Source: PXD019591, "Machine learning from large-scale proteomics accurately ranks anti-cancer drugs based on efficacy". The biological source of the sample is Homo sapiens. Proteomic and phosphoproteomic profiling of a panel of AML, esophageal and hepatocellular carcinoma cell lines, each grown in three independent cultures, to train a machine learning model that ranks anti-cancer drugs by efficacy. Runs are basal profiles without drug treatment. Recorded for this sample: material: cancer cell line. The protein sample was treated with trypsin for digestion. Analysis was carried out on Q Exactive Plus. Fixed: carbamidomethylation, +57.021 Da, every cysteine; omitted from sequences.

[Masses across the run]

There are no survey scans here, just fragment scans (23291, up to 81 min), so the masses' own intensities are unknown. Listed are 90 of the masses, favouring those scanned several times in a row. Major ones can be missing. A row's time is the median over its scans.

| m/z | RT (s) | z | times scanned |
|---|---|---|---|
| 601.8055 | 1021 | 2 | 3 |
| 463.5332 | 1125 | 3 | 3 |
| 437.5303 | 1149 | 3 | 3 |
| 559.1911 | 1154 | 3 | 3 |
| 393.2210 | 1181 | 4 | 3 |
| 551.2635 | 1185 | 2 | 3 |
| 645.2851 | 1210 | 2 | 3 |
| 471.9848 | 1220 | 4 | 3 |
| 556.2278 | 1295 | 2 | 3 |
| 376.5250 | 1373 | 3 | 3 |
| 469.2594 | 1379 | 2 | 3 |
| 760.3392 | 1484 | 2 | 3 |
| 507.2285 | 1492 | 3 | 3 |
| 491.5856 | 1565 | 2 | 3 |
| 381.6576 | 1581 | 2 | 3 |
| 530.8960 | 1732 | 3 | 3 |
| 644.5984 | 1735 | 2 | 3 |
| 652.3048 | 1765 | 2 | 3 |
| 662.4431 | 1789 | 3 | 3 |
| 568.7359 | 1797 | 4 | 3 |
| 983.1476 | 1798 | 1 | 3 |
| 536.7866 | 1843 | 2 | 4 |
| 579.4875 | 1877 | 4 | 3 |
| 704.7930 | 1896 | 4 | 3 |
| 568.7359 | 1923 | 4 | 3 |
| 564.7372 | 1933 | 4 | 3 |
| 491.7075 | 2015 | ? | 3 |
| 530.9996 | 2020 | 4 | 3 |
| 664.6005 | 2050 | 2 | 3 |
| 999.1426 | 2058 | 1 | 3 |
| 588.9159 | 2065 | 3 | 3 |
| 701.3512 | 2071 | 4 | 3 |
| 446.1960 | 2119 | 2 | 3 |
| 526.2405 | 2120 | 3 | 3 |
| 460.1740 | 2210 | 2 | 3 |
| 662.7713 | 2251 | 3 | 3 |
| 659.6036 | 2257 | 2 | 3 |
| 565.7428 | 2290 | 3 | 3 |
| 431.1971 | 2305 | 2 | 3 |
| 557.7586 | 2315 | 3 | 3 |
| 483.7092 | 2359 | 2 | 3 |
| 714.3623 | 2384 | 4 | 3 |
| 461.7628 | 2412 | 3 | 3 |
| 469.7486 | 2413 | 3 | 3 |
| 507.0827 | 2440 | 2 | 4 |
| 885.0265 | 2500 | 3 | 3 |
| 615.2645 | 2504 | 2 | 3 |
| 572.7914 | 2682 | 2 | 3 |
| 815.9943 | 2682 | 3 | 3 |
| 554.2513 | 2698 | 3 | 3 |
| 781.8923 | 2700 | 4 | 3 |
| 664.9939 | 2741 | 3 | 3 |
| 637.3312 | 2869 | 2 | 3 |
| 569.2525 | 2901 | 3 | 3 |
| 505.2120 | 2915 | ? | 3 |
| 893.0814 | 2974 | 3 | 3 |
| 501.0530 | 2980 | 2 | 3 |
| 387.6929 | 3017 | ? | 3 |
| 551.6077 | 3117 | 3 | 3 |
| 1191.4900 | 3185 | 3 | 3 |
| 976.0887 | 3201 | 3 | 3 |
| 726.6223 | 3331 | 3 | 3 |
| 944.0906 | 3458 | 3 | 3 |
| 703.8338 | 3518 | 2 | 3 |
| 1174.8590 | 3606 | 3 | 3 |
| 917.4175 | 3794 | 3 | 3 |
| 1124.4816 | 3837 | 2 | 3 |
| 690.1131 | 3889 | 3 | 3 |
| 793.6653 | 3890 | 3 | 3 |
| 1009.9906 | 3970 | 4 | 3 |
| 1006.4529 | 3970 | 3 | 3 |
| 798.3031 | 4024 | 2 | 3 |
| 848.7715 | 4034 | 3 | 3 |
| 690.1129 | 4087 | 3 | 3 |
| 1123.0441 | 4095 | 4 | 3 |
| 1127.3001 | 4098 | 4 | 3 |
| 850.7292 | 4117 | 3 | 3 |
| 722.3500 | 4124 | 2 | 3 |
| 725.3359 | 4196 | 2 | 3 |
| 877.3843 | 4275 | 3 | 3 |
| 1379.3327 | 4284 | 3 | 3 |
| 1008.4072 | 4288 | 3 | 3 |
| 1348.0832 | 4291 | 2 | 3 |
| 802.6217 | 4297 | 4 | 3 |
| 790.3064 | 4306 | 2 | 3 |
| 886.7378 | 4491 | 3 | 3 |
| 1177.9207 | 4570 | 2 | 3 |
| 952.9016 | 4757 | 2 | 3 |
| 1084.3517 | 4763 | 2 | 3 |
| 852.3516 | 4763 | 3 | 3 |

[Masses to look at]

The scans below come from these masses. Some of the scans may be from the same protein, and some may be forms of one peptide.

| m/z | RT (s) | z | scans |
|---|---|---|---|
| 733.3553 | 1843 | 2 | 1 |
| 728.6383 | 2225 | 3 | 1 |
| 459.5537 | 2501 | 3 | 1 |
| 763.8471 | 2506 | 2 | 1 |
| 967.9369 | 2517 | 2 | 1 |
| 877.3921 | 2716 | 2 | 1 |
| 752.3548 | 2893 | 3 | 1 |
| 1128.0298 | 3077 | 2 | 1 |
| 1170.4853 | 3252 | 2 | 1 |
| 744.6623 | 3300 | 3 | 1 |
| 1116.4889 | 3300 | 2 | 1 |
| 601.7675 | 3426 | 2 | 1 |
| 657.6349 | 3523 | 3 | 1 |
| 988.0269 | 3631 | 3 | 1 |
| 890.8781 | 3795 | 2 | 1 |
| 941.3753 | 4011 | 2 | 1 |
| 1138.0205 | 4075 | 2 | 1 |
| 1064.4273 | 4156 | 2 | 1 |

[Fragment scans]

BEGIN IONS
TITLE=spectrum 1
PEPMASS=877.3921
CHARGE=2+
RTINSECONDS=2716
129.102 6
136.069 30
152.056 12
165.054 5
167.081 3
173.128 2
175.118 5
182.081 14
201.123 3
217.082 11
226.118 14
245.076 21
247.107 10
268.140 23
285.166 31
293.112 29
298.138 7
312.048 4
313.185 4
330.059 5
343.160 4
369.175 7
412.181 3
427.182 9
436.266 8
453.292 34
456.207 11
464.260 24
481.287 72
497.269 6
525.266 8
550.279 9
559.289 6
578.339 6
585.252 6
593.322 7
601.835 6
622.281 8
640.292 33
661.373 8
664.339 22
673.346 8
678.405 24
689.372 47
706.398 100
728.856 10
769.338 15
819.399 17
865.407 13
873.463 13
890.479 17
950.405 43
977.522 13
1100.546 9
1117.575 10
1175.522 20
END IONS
Peak annotations: {"182.081": "y1", "217.082": "internal-DE-CO", "226.118": "internal-PQ", "245.076": "internal-DE", "268.140": "b2-NH3", "285.166": "b2", "293.112": "y2-H2O", "343.160": "internal-PSSA", "453.292": "a4", "464.260": "b4-NH3", "481.287": "b4", "559.289": "b11-H3PO4(2+)", "578.339": "b5", "673.346": "b13-H3PO4(2+)", "678.405": "a6", "689.372": "b6-NH3", "706.398": "b6", "873.463": "b8-NH3", "890.479": "b8", "950.405": "y9-H3PO4", "977.522": "b9", "1117.575": "b11-H3PO4", "1175.522": "y11-H3PO4"}
ID: QRPVPQPSSAS(+79.97)LDEY [moderate]; else QRPVPQPSS(+79.97)ASLDEY [very low]
The site of the modification is ambiguous.
Protein: Insulin receptor substrate 2 (IRS2, Q9Y4H2)

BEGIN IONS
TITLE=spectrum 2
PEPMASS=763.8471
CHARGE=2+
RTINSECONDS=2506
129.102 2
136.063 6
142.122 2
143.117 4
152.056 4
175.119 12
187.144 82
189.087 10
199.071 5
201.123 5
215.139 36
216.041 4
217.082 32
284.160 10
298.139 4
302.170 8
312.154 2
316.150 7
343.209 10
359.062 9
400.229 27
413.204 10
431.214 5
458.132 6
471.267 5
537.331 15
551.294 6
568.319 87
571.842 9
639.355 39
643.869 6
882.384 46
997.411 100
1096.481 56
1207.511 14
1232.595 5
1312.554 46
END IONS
Peak annotations: {"175.119": "y1", "187.144": "a2", "189.087": "internal-SE-CO", "199.071": "internal-SE-H2O", "201.123": "internal-LS", "215.139": "b2", "216.041": "Imm-Y(ph)", "217.082": "internal-SE", "284.160": "b3-H2O", "298.139": "internal-SEV-H2O", "302.170": "b3", "316.150": "internal-SEV", "343.209": "y3", "359.062": "internal-DY(+79.97)", "400.229": "y4", "413.204": "b4-H2O", "431.214": "b4", "458.132": "internal-VDY(+79.97)", "471.267": "y5", "551.294": "y6-NH3", "568.319": "y6", "639.355": "y7", "882.384": "y8", "997.411": "y9", "1096.481": "y10", "1207.511": "y11-H2O", "1312.554": "y12"}
ID: TLSEVDY(+79.97)APAGPAR [very high]
Protein: Phosphatidylinositol 3,4,5-trisphosphate 5-phosphatase 2 (INPPL1, O15357)

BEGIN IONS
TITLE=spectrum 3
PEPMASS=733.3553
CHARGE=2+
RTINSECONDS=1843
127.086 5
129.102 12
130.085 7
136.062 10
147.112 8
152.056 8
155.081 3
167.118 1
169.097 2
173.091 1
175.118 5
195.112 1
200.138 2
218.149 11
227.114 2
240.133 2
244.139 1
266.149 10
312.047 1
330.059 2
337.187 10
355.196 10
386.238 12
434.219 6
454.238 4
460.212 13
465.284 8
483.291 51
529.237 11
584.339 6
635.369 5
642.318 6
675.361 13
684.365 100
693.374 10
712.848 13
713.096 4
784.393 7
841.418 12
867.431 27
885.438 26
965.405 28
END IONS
Peak annotations: {"129.102": "y1-H2O", "130.085": "y1-NH3", "147.112": "y1", "155.081": "internal-AT-H2O", "167.118": "internal-PP-CO", "169.097": "internal-PA", "173.091": "internal-AT", "195.112": "internal-PP", "200.138": "y2-H2O", "218.149": "y2", "227.114": "b2-NH3", "240.133": "internal-PAA", "244.139": "b2", "266.149": "internal-PPA", "337.187": "internal-PPAA", "355.196": "y8-NH3(2+)", "386.238": "y4", "460.212": "b4", "483.291": "y5", "529.237": "b5-H3PO4", "584.339": "y6", "642.318": "b6-H3PO4", "684.365": "p-H3PO4(2+)", "784.393": "b8-H3PO4", "885.438": "b9-H3PO4", "965.405": "b9-H2O"}
ID: SRTDS(+79.97)LAATPPAAK [very high]
Protein: Insulin receptor substrate 2 (IRS2, Q9Y4H2)

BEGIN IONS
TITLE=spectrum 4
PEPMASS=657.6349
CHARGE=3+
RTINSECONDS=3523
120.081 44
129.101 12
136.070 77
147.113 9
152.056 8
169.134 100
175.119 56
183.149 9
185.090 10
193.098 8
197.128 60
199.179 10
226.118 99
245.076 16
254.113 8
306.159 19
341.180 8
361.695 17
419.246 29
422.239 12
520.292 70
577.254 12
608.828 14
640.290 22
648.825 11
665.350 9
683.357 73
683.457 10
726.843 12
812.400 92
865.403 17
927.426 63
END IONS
Peak annotations: {"169.134": "a2", "175.119": "y1", "185.090": "internal-PS", "197.128": "b2", "226.118": "internal-PQ", "245.076": "internal-DE", "306.159": "y2", "419.246": "y3", "422.239": "b4", "520.292": "y4", "665.350": "y5-H2O", "683.357": "y5", "812.400": "y6", "927.426": "y7"}
ID: PVPQPSS(+79.97)ASLDEYTLMR [very low]; else PVPQPS(+79.97)SASLDEYTLMR [very low]; else PVPQPSSAS(+79.97)LDEYTLMR [very low]
The site of the modification is ambiguous.
Protein: Insulin receptor substrate 2 (IRS2, Q9Y4H2)

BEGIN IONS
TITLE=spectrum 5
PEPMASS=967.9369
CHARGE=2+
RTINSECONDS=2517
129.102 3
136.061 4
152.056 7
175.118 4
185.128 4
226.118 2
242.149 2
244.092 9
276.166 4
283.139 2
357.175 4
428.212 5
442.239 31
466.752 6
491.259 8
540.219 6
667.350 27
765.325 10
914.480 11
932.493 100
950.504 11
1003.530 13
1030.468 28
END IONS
Peak annotations: {"175.118": "y1", "185.128": "b2", "226.118": "internal-PQ", "242.149": "internal-LQ", "244.092": "internal-QD", "276.166": "y2", "357.175": "internal-LQD", "428.212": "b4", "442.239": "y4-H3PO4", "466.752": "y9-H3PO4(2+)", "491.259": "internal-PPAPQ", "540.219": "y4", "667.350": "y6-H3PO4", "765.325": "y6", "932.493": "y9-H3PO4", "1003.530": "y10-H3PO4", "1030.468": "y9"}
ID: ALQDMSSTAPPAPQPS(+79.97)TR [high]; else ALQDMSSTAPPAPQPST(+79.97)R [very low]
The site of the modification is ambiguous.
Protein: Phosphatidylinositol 3,4,5-trisphosphate 5-phosphatase 2 (INPPL1, O15357)

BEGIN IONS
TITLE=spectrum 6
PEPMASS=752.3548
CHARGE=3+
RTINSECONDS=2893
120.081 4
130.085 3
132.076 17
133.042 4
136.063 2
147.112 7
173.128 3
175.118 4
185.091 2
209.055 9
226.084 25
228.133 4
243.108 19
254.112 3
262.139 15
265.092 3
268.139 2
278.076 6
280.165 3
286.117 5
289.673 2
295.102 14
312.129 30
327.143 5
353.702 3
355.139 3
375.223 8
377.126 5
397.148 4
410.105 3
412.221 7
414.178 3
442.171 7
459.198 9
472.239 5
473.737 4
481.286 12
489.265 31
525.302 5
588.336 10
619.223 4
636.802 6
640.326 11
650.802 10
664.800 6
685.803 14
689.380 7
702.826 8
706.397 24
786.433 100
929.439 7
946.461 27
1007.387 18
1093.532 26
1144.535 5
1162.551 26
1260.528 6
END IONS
Peak annotations: {"175.118": "y1", "268.139": "b2-NH3", "289.673": "b5(2+)", "353.702": "b6(2+)", "481.286": "b4", "489.265": "b9(2+)", "706.397": "b6", "1007.387": "y7", "1260.528": "y10-H2O"}
ID: QRPVPQPSSASLDEY(+79.97)TLMR [moderate]; else QRPVPQPSSASLDEYT(+79.97)LMR [very low]
The site of the modification is ambiguous.
Protein: Insulin receptor substrate 2 (IRS2, Q9Y4H2)

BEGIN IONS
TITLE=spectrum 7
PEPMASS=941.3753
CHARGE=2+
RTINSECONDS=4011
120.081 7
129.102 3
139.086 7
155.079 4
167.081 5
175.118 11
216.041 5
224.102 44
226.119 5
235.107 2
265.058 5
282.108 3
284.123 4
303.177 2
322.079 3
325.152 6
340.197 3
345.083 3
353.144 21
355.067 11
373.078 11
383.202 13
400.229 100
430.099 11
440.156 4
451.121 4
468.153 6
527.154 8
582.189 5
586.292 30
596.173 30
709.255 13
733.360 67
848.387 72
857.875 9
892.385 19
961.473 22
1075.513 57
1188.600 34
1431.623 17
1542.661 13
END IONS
Peak annotations: {"120.081": "Imm-F", "155.079": "internal-PG", "167.081": "b2-H3PO4", "175.118": "y1", "216.041": "Imm-Y(ph)", "224.102": "b3-H3PO4", "226.119": "internal-PGA", "265.058": "b2", "284.123": "internal-PGE", "303.177": "y3", "322.079": "b3", "345.083": "internal-EY(+79.97)-CO", "353.144": "b4-H3PO4", "355.067": "internal-EY(+79.97)-H2O", "373.078": "internal-EY(+79.97)", "383.202": "y4-NH3", "400.229": "y4", "430.099": "internal-GEY(+79.97)", "451.121": "b4", "527.154": "internal-PGEY(+79.97)", "586.292": "y6", "596.173": "b5-H3PO4", "709.255": "b6-H3PO4", "733.360": "y7", "848.387": "y8", "857.875": "y15(2+)", "892.385": "p-H3PO4(2+)", "961.473": "y9", "1075.513": "y10", "1188.600": "y11", "1431.623": "y12", "1542.661": "y13-H2O"}
ID: S(+79.97)PGEY(+79.97)INIDFGEPGAR [very high]
Protein: Insulin receptor substrate 2 (IRS2, Q9Y4H2)

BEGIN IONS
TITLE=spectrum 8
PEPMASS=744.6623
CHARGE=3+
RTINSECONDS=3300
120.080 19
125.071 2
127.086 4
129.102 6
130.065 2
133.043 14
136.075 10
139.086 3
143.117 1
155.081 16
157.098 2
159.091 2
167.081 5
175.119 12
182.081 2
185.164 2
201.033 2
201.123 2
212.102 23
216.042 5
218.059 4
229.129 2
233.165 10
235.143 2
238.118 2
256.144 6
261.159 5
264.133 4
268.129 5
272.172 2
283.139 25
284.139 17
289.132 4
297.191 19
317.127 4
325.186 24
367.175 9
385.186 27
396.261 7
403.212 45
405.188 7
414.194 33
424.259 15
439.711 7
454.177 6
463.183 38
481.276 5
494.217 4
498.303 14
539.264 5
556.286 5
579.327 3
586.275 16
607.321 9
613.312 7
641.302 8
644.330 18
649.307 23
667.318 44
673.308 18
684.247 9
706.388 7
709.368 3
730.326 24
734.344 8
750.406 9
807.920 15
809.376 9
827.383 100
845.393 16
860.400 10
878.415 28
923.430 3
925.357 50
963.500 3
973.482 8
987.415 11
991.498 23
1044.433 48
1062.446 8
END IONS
Peak annotations: {"127.086": "internal-PG-CO", "129.102": "internal-VG-CO", "133.043": "Imm-C(cam)", "155.081": "internal-PG", "157.098": "internal-VG", "159.091": "Imm-W", "175.119": "y1", "212.102": "internal-PGG", "218.059": "internal-GC", "256.144": "a2", "283.139": "internal-PGQ", "284.139": "b2", "289.132": "y2-NH3", "317.127": "internal-VGC", "325.186": "internal-PGGL", "367.175": "b3-H2O", "385.186": "b3", "403.212": "y3", "414.194": "y9-H3PO4(2+)", "454.177": "y9-H2O(2+)", "463.183": "y9(2+)", "481.276": "internal-PGGLVG", "539.264": "b5", "586.275": "y6-H3PO4", "649.307": "b6-H2O", "667.318": "b6", "673.308": "y7-H3PO4", "684.247": "y6", "730.326": "y8-H3PO4", "734.344": "y16-H3PO4(2+)", "827.383": "y9-H3PO4", "860.400": "b9-H2O", "878.415": "b9", "925.357": "y9", "963.500": "a10", "973.482": "b10-H2O", "987.415": "y10-H3PO4", "991.498": "b10", "1044.433": "y11-H3PO4"}
ID: PWTPGQPGGLVGCPGSGGS(+79.97)PMR [very high]
Protein: Insulin receptor substrate 2 (IRS2, Q9Y4H2)

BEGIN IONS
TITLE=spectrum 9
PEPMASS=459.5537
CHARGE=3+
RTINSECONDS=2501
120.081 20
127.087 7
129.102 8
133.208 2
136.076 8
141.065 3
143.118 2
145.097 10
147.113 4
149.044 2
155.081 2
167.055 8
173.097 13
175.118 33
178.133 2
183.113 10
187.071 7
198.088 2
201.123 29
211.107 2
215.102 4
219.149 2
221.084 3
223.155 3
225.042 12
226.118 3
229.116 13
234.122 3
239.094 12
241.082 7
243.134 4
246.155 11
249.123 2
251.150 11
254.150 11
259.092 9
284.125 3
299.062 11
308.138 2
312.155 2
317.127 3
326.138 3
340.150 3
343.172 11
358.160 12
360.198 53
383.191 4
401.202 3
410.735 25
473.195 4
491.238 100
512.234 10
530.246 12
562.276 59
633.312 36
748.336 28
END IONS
Peak annotations: none
ID: unassigned

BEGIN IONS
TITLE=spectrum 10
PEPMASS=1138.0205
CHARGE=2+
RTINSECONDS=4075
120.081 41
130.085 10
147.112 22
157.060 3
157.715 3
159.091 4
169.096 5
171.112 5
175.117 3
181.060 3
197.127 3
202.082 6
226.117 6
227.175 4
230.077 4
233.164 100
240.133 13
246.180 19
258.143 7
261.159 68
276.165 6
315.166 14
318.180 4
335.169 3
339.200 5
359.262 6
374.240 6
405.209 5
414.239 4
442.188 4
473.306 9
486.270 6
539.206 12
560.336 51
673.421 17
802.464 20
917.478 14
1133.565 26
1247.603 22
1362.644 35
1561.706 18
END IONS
Peak annotations: {"120.081": "Imm-F", "130.085": "y1-NH3", "147.112": "y1", "171.112": "internal-IG", "202.082": "internal-NS", "227.175": "internal-II", "230.077": "internal-DN", "233.164": "a2", "240.133": "internal-IGS-H2O", "246.180": "y2", "258.143": "internal-IGS", "261.159": "b2", "315.166": "internal-ISN", "359.262": "y3", "374.240": "b3", "473.306": "y4", "560.336": "y5", "673.421": "y6", "802.464": "y7", "1133.565": "y10", "1247.603": "y11", "1362.644": "y12"}
ID: FIIGSVS(+79.97)EDNSEDEISNLVK [low]; else FIIGS(+79.97)VSEDNSEDEISNLVK [low]
The site of the modification is ambiguous.
Protein: Acetyl-CoA carboxylase 1 (ACACA, Q13085)

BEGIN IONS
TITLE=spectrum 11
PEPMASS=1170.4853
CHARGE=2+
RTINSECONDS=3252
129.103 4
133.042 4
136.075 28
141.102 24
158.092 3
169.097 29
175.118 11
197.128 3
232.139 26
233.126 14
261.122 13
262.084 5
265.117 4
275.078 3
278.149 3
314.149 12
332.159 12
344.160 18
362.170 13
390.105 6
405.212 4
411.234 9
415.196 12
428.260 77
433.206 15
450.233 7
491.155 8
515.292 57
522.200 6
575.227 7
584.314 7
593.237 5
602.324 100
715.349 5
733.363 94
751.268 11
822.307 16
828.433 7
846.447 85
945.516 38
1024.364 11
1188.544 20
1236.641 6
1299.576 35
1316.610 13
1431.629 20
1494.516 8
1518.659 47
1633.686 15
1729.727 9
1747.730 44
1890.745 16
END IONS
Peak annotations: {"133.042": "Imm-C(cam)", "136.075": "Imm-Y", "141.102": "a2", "158.092": "y1-NH3", "169.097": "b2", "175.118": "y1", "197.128": "internal-PV", "232.139": "y2", "233.126": "internal-PY-CO", "261.122": "internal-PY", "262.084": "internal-TC", "265.117": "internal-YT", "275.078": "internal-CGG", "314.149": "b3-H2O", "332.159": "b3", "344.160": "internal-PYT-H2O", "362.170": "internal-PYT", "390.105": "internal-CGGD", "405.212": "a4", "411.234": "y4-NH3", "415.196": "b4-H2O", "428.260": "y4", "433.206": "b4", "515.292": "y5", "522.200": "internal-PYTC", "575.227": "b5-H2O", "584.314": "y6-H2O", "593.237": "b5", "602.324": "y6", "715.349": "y7-H2O", "733.363": "y7", "822.307": "b8", "828.433": "y8-H2O", "846.447": "y8", "945.516": "y9", "1024.364": "b10", "1188.544": "y10", "1299.576": "y11-NH3", "1316.610": "y11", "1431.629": "y12", "1494.516": "b13", "1518.659": "y13", "1633.686": "y14", "1729.727": "y16-H2O", "1747.730": "y16", "1890.745": "y17-NH3"}
ID: APYTCGGDSDQY(+79.97)VLMSSPVGR [very high]
Protein: Insulin receptor substrate 2 (IRS2, Q9Y4H2)

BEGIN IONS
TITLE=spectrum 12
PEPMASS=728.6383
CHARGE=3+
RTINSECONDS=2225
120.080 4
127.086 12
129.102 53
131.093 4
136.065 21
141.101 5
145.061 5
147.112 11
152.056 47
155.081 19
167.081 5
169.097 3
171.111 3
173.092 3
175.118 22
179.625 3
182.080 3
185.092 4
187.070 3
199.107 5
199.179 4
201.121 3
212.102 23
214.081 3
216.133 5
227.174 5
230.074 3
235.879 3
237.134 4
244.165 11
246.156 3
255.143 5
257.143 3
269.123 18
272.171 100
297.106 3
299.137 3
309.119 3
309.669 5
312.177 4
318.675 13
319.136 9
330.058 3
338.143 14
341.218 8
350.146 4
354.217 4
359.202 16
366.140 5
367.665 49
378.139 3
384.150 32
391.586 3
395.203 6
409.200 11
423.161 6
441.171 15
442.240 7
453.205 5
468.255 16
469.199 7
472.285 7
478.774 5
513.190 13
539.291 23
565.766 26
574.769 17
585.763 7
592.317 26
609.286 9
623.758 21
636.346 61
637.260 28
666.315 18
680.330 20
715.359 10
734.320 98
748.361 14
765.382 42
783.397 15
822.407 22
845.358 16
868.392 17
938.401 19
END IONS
Peak annotations: {"127.086": "internal-GP-CO", "155.081": "internal-GP", "167.081": "internal-SP-H2O", "175.118": "y1", "185.092": "internal-SP", "187.070": "internal-EG", "199.107": "b2-NH3", "212.102": "internal-GPG", "216.133": "b2", "255.143": "y2-NH3", "269.123": "internal-GPGG", "272.171": "y2", "318.675": "y6-H3PO4(2+)", "319.136": "y5(2+)", "359.202": "y3", "367.665": "y6(2+)", "384.150": "internal-PGGGD", "442.240": "y4-H3PO4", "513.190": "internal-PGGGDE", "539.291": "y5-H3PO4", "574.769": "y12-H3PO4(2+)", "623.758": "y12(2+)", "636.346": "y6-H3PO4", "637.260": "y5", "734.320": "y6", "765.382": "y7-H3PO4", "783.397": "b9-H3PO4", "845.358": "y7-H2O", "938.401": "b10"}
ID: KSS(+79.97)EGGVGVGPGGGDEPPT(+79.97)SPR [low]; else KSS(+79.97)EGGVGVGPGGGDEPPTS(+79.97)PR [very low]
The site of the modification is ambiguous.
Protein: Insulin receptor substrate 2 (IRS2, Q9Y4H2)

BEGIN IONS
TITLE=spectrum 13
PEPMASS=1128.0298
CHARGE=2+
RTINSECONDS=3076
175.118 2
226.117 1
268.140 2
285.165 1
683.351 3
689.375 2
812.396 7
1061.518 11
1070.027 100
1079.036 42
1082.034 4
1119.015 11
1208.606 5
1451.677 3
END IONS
Peak annotations: {"175.118": "y1", "268.140": "b2-NH3", "285.165": "b2", "683.351": "y5", "689.375": "b6-NH3", "812.396": "y6", "1079.036": "p-H3PO4(2+)", "1119.015": "p-H2O(2+)", "1451.677": "y13-H3PO4"}
ID: QRPVPQPSSAS(+79.97)LDEYTLMR [very low]; else QRPVPQPSS(+79.97)ASLDEYTLMR [very low]; else QRPVPQPS(+79.97)SASLDEYTLMR [very low]
The site of the modification is ambiguous.
Protein: Insulin receptor substrate 2 (IRS2, Q9Y4H2)

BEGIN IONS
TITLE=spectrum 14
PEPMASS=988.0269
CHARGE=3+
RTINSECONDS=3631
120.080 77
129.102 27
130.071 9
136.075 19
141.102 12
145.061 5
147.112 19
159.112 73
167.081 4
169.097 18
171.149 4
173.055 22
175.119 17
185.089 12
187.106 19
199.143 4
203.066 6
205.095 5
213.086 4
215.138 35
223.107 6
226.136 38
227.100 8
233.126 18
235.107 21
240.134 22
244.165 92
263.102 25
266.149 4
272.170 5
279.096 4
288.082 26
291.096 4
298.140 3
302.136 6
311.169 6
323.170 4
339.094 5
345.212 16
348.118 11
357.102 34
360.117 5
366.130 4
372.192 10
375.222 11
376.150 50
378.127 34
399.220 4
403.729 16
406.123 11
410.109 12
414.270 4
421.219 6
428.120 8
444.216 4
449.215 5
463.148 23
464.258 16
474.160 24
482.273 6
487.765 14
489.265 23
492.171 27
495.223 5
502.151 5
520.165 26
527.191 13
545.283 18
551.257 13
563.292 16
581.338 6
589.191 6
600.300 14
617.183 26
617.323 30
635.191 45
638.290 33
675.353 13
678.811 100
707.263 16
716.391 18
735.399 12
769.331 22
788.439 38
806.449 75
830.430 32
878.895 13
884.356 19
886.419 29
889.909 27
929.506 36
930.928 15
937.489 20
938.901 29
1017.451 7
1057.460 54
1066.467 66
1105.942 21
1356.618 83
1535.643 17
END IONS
Peak annotations: {"120.080": "Imm-F", "129.102": "y1-H2O", "136.075": "Imm-Y", "145.061": "a2", "147.112": "y1", "173.055": "b2", "233.126": "y4-NH3(2+)", "244.165": "y2", "288.082": "b3", "345.212": "y3", "357.102": "b4-H3PO4", "376.150": "internal-YDP", "403.729": "y7(2+)", "464.258": "y4-H2O", "482.273": "y4", "520.165": "b5-H3PO4", "563.292": "internal-PQVHT", "581.338": "y5", "635.191": "b6-H3PO4", "788.439": "y7-H2O", "806.449": "y7", "878.895": "y15-H3PO4(2+)", "937.489": "y8", "1066.467": "y18-H3PO4(2+)"}
ID: DGDS(+79.97)YDPYDFS(+79.97)DTEEEMPQVHTPK [moderate]; else DGDS(+79.97)YDPYDFSDT(+79.97)EEEMPQVHTPK [very low]
The site of the modification is ambiguous.
Protein: DNA replication licensing factor MCM3 (MCM3, P25205)

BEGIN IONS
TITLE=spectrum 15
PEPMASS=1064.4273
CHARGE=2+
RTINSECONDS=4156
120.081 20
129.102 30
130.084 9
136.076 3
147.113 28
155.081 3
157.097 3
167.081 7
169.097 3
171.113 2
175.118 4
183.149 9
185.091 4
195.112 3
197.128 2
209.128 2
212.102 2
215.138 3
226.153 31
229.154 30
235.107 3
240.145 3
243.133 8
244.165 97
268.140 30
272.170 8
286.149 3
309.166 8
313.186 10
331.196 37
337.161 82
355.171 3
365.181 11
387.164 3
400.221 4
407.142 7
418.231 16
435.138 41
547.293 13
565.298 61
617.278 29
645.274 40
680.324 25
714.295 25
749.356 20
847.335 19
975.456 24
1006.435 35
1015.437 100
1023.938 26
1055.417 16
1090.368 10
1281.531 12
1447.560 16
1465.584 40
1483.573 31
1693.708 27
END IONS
Peak annotations: {"120.081": "Imm-F", "129.102": "y1-H2O", "130.084": "y1-NH3", "136.076": "Imm-Y", "147.113": "y1", "157.097": "internal-SP-CO", "167.081": "internal-SP-H2O", "185.091": "internal-SP", "226.153": "y2-H2O", "235.107": "internal-FS", "240.145": "a2", "244.165": "y2", "268.140": "b2", "313.186": "y3-H2O", "331.196": "y3", "337.161": "b3-H3PO4", "400.221": "y4-H2O", "407.142": "a3", "418.231": "y4", "435.138": "b3", "547.293": "b5-H3PO4", "565.298": "y5", "617.278": "a5", "645.274": "b5", "680.324": "y6", "714.295": "b6-H2O", "749.356": "b7-H3PO4", "847.335": "b7", "1015.437": "p-H3PO4(2+)", "1055.417": "p-H2O(2+)", "1090.368": "b8", "1281.531": "y10", "1465.584": "b12-H3PO4", "1483.573": "y12", "1693.708": "y14"}
ID: (-17.03)-QRS(+79.97)PLSDY(+79.97)MNLDFSSPK [very high]
Protein: Insulin receptor substrate 2 (IRS2, Q9Y4H2)

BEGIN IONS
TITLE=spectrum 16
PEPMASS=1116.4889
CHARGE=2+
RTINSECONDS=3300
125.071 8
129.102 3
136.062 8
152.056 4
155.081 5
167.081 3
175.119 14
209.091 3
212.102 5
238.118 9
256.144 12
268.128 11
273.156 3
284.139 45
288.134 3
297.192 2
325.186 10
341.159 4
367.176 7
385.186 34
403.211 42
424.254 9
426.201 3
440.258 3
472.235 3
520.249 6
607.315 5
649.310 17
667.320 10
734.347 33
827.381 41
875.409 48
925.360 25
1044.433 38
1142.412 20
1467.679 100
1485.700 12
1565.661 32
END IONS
The same neutral mass as scan 8, at another charge and at about the same time. The peaks in common include scan 8's b2, b3, b6, y1, y3 and y9.
Peak annotations: {"155.081": "internal-PG", "175.119": "y1", "212.102": "internal-PGG", "256.144": "a2", "284.139": "b2", "288.134": "internal-WT", "325.186": "internal-PGGL", "367.176": "b3-H2O", "385.186": "b3", "403.211": "y3", "424.254": "internal-PGGLV", "472.235": "y4-H3PO4", "649.310": "b6-H2O", "667.320": "b6", "734.347": "y16-H3PO4(2+)", "827.381": "y9-H3PO4", "875.409": "y19-H3PO4(2+)", "925.360": "y9", "1044.433": "y11-H3PO4", "1142.412": "y11", "1467.679": "y16-H3PO4", "1565.661": "y16"}
ID: PWTPGQPGGLVGCPGSGGS(+79.97)PMR [high]
Protein: Insulin receptor substrate 2 (IRS2, Q9Y4H2)

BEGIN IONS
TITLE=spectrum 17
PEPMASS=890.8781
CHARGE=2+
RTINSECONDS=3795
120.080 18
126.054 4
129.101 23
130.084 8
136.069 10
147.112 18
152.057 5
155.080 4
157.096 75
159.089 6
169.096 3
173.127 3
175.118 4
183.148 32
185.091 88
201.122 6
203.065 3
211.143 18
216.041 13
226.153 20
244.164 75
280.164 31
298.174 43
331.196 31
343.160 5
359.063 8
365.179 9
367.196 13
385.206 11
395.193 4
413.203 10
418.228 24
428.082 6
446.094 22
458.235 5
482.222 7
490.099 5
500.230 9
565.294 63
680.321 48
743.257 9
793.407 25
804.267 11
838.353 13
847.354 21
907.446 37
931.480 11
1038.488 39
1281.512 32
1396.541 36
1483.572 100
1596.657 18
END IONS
Compared with scan 15, the neutral mass is about 347.10 Da lighter. Shared peaks include scan 15's y1, y2, y3, y4, y5, y6, y10 and y12. Moved by the same mass: that scan's b5 to 298.174 (b3 here), b7 to 500.230 (b5 here), b8 to 743.257 (b6 here).
Peak annotations: {"120.080": "Imm-F", "129.101": "y1-H2O", "130.084": "y1-NH3", "147.112": "y1", "157.096": "a2", "173.127": "internal-LS-CO", "183.148": "internal-PL-CO", "185.091": "b2", "201.122": "internal-LS", "203.065": "internal-SD", "211.143": "internal-PL", "216.041": "Imm-Y(ph)", "226.153": "y2-H2O", "244.164": "y2", "280.164": "b3-H2O", "298.174": "b3", "331.196": "y3", "343.160": "internal-NLD", "359.063": "internal-DY(+79.97)", "367.196": "b4-H2O", "385.206": "b4", "413.203": "internal-PLSD", "418.228": "y4", "428.082": "internal-SDY(+79.97)-H2O", "446.094": "internal-SDY(+79.97)", "482.222": "b5-H2O", "490.099": "internal-DY(+79.97)M", "500.230": "b5", "565.294": "y5", "680.321": "y6", "743.257": "b6", "793.407": "y7", "838.353": "y14-H2O(2+)", "847.354": "y14(2+)", "907.446": "y8", "1038.488": "y9", "1281.512": "y10", "1396.541": "y11", "1483.572": "y12", "1596.657": "y13"}
ID: SPLSDY(+79.97)MNLDFSSPK [very high]
Protein: Insulin receptor substrate 2 (IRS2, Q9Y4H2)

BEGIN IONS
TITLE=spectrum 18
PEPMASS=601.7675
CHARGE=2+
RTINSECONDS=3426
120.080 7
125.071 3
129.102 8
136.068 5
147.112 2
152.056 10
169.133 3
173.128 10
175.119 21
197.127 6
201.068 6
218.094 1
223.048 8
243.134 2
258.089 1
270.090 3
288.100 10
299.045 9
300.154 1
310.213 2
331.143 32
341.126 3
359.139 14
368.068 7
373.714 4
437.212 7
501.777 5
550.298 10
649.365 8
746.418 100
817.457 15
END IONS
Peak annotations: {"120.080": "Imm-F", "169.133": "internal-PV-CO", "175.119": "y1", "197.127": "internal-PV", "201.068": "b2-H3PO4", "288.100": "b3-H3PO4", "299.045": "b2", "310.213": "internal-PVI", "359.139": "b4-H3PO4", "368.068": "b3-H2O", "373.714": "y6(2+)", "437.212": "y3", "550.298": "y4", "649.365": "y5", "746.418": "y6", "817.457": "y7"}
ID: S(+79.97)MSAPVIFDR [very high]
Protein: Sorting nexin-2 (SNX2, O60749)

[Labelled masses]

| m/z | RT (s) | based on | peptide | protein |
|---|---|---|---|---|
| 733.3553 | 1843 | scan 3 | SRTDS(+79.97)LAATPPAAK | IRS2 |
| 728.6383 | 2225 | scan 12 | KSS(+79.97)EGGVGVGPGGGDEPPT(+79.97)SPR (site uncertain) | IRS2 |
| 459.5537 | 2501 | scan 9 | unlabelled | - |
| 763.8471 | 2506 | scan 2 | TLSEVDY(+79.97)APAGPAR | INPPL1 |
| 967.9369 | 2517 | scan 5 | ALQDMSSTAPPAPQPS(+79.97)TR (site uncertain) | INPPL1 |
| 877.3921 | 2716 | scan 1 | QRPVPQPSSAS(+79.97)LDEY (site uncertain) | IRS2 |
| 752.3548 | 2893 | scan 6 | QRPVPQPSSASLDEY(+79.97)TLMR (site uncertain) | IRS2 |
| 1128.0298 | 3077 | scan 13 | QRPVPQPSSAS(+79.97)LDEYTLMR (site uncertain) | IRS2 |
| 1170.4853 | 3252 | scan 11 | APYTCGGDSDQY(+79.97)VLMSSPVGR | IRS2 |
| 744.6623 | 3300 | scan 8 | PWTPGQPGGLVGCPGSGGS(+79.97)PMR | IRS2 |
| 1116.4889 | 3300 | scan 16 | PWTPGQPGGLVGCPGSGGS(+79.97)PMR | IRS2 |
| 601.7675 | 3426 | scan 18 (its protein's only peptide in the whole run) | S(+79.97)MSAPVIFDR | SNX2 (rests on one peptide) |
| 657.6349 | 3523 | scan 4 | PVPQPSS(+79.97)ASLDEYTLMR (site uncertain) | IRS2 |
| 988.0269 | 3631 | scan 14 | DGDS(+79.97)YDPYDFS(+79.97)DTEEEMPQVHTPK (site uncertain) | MCM3 |
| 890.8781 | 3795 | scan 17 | SPLSDY(+79.97)MNLDFSSPK | IRS2 |
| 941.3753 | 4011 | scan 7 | S(+79.97)PGEY(+79.97)INIDFGEPGAR | IRS2 |
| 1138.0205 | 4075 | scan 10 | FIIGSVS(+79.97)EDNSEDEISNLVK (site uncertain) | ACACA |
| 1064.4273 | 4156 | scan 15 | (-17.03)-QRS(+79.97)PLSDY(+79.97)MNLDFSSPK | IRS2 |

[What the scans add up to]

- Scans 1, 3, 4, 6, 7, 8, 11, 12, 13, 15, 16 and 17: 10 peptides of Insulin receptor substrate 2 (IRS2, Q9Y4H2). These scans cover residues 342-355, 584-602, 812-832, 915-930, 971-987, 1184-1205 and 1219-1240 of its 1338 residues.
- Scans 2 and 5: 2 peptides of Phosphatidylinositol 3,4,5-trisphosphate 5-phosphatase 2 (INPPL1, O15357). These scans cover residues 285-302 and 1129-1142 of its 1258 residues.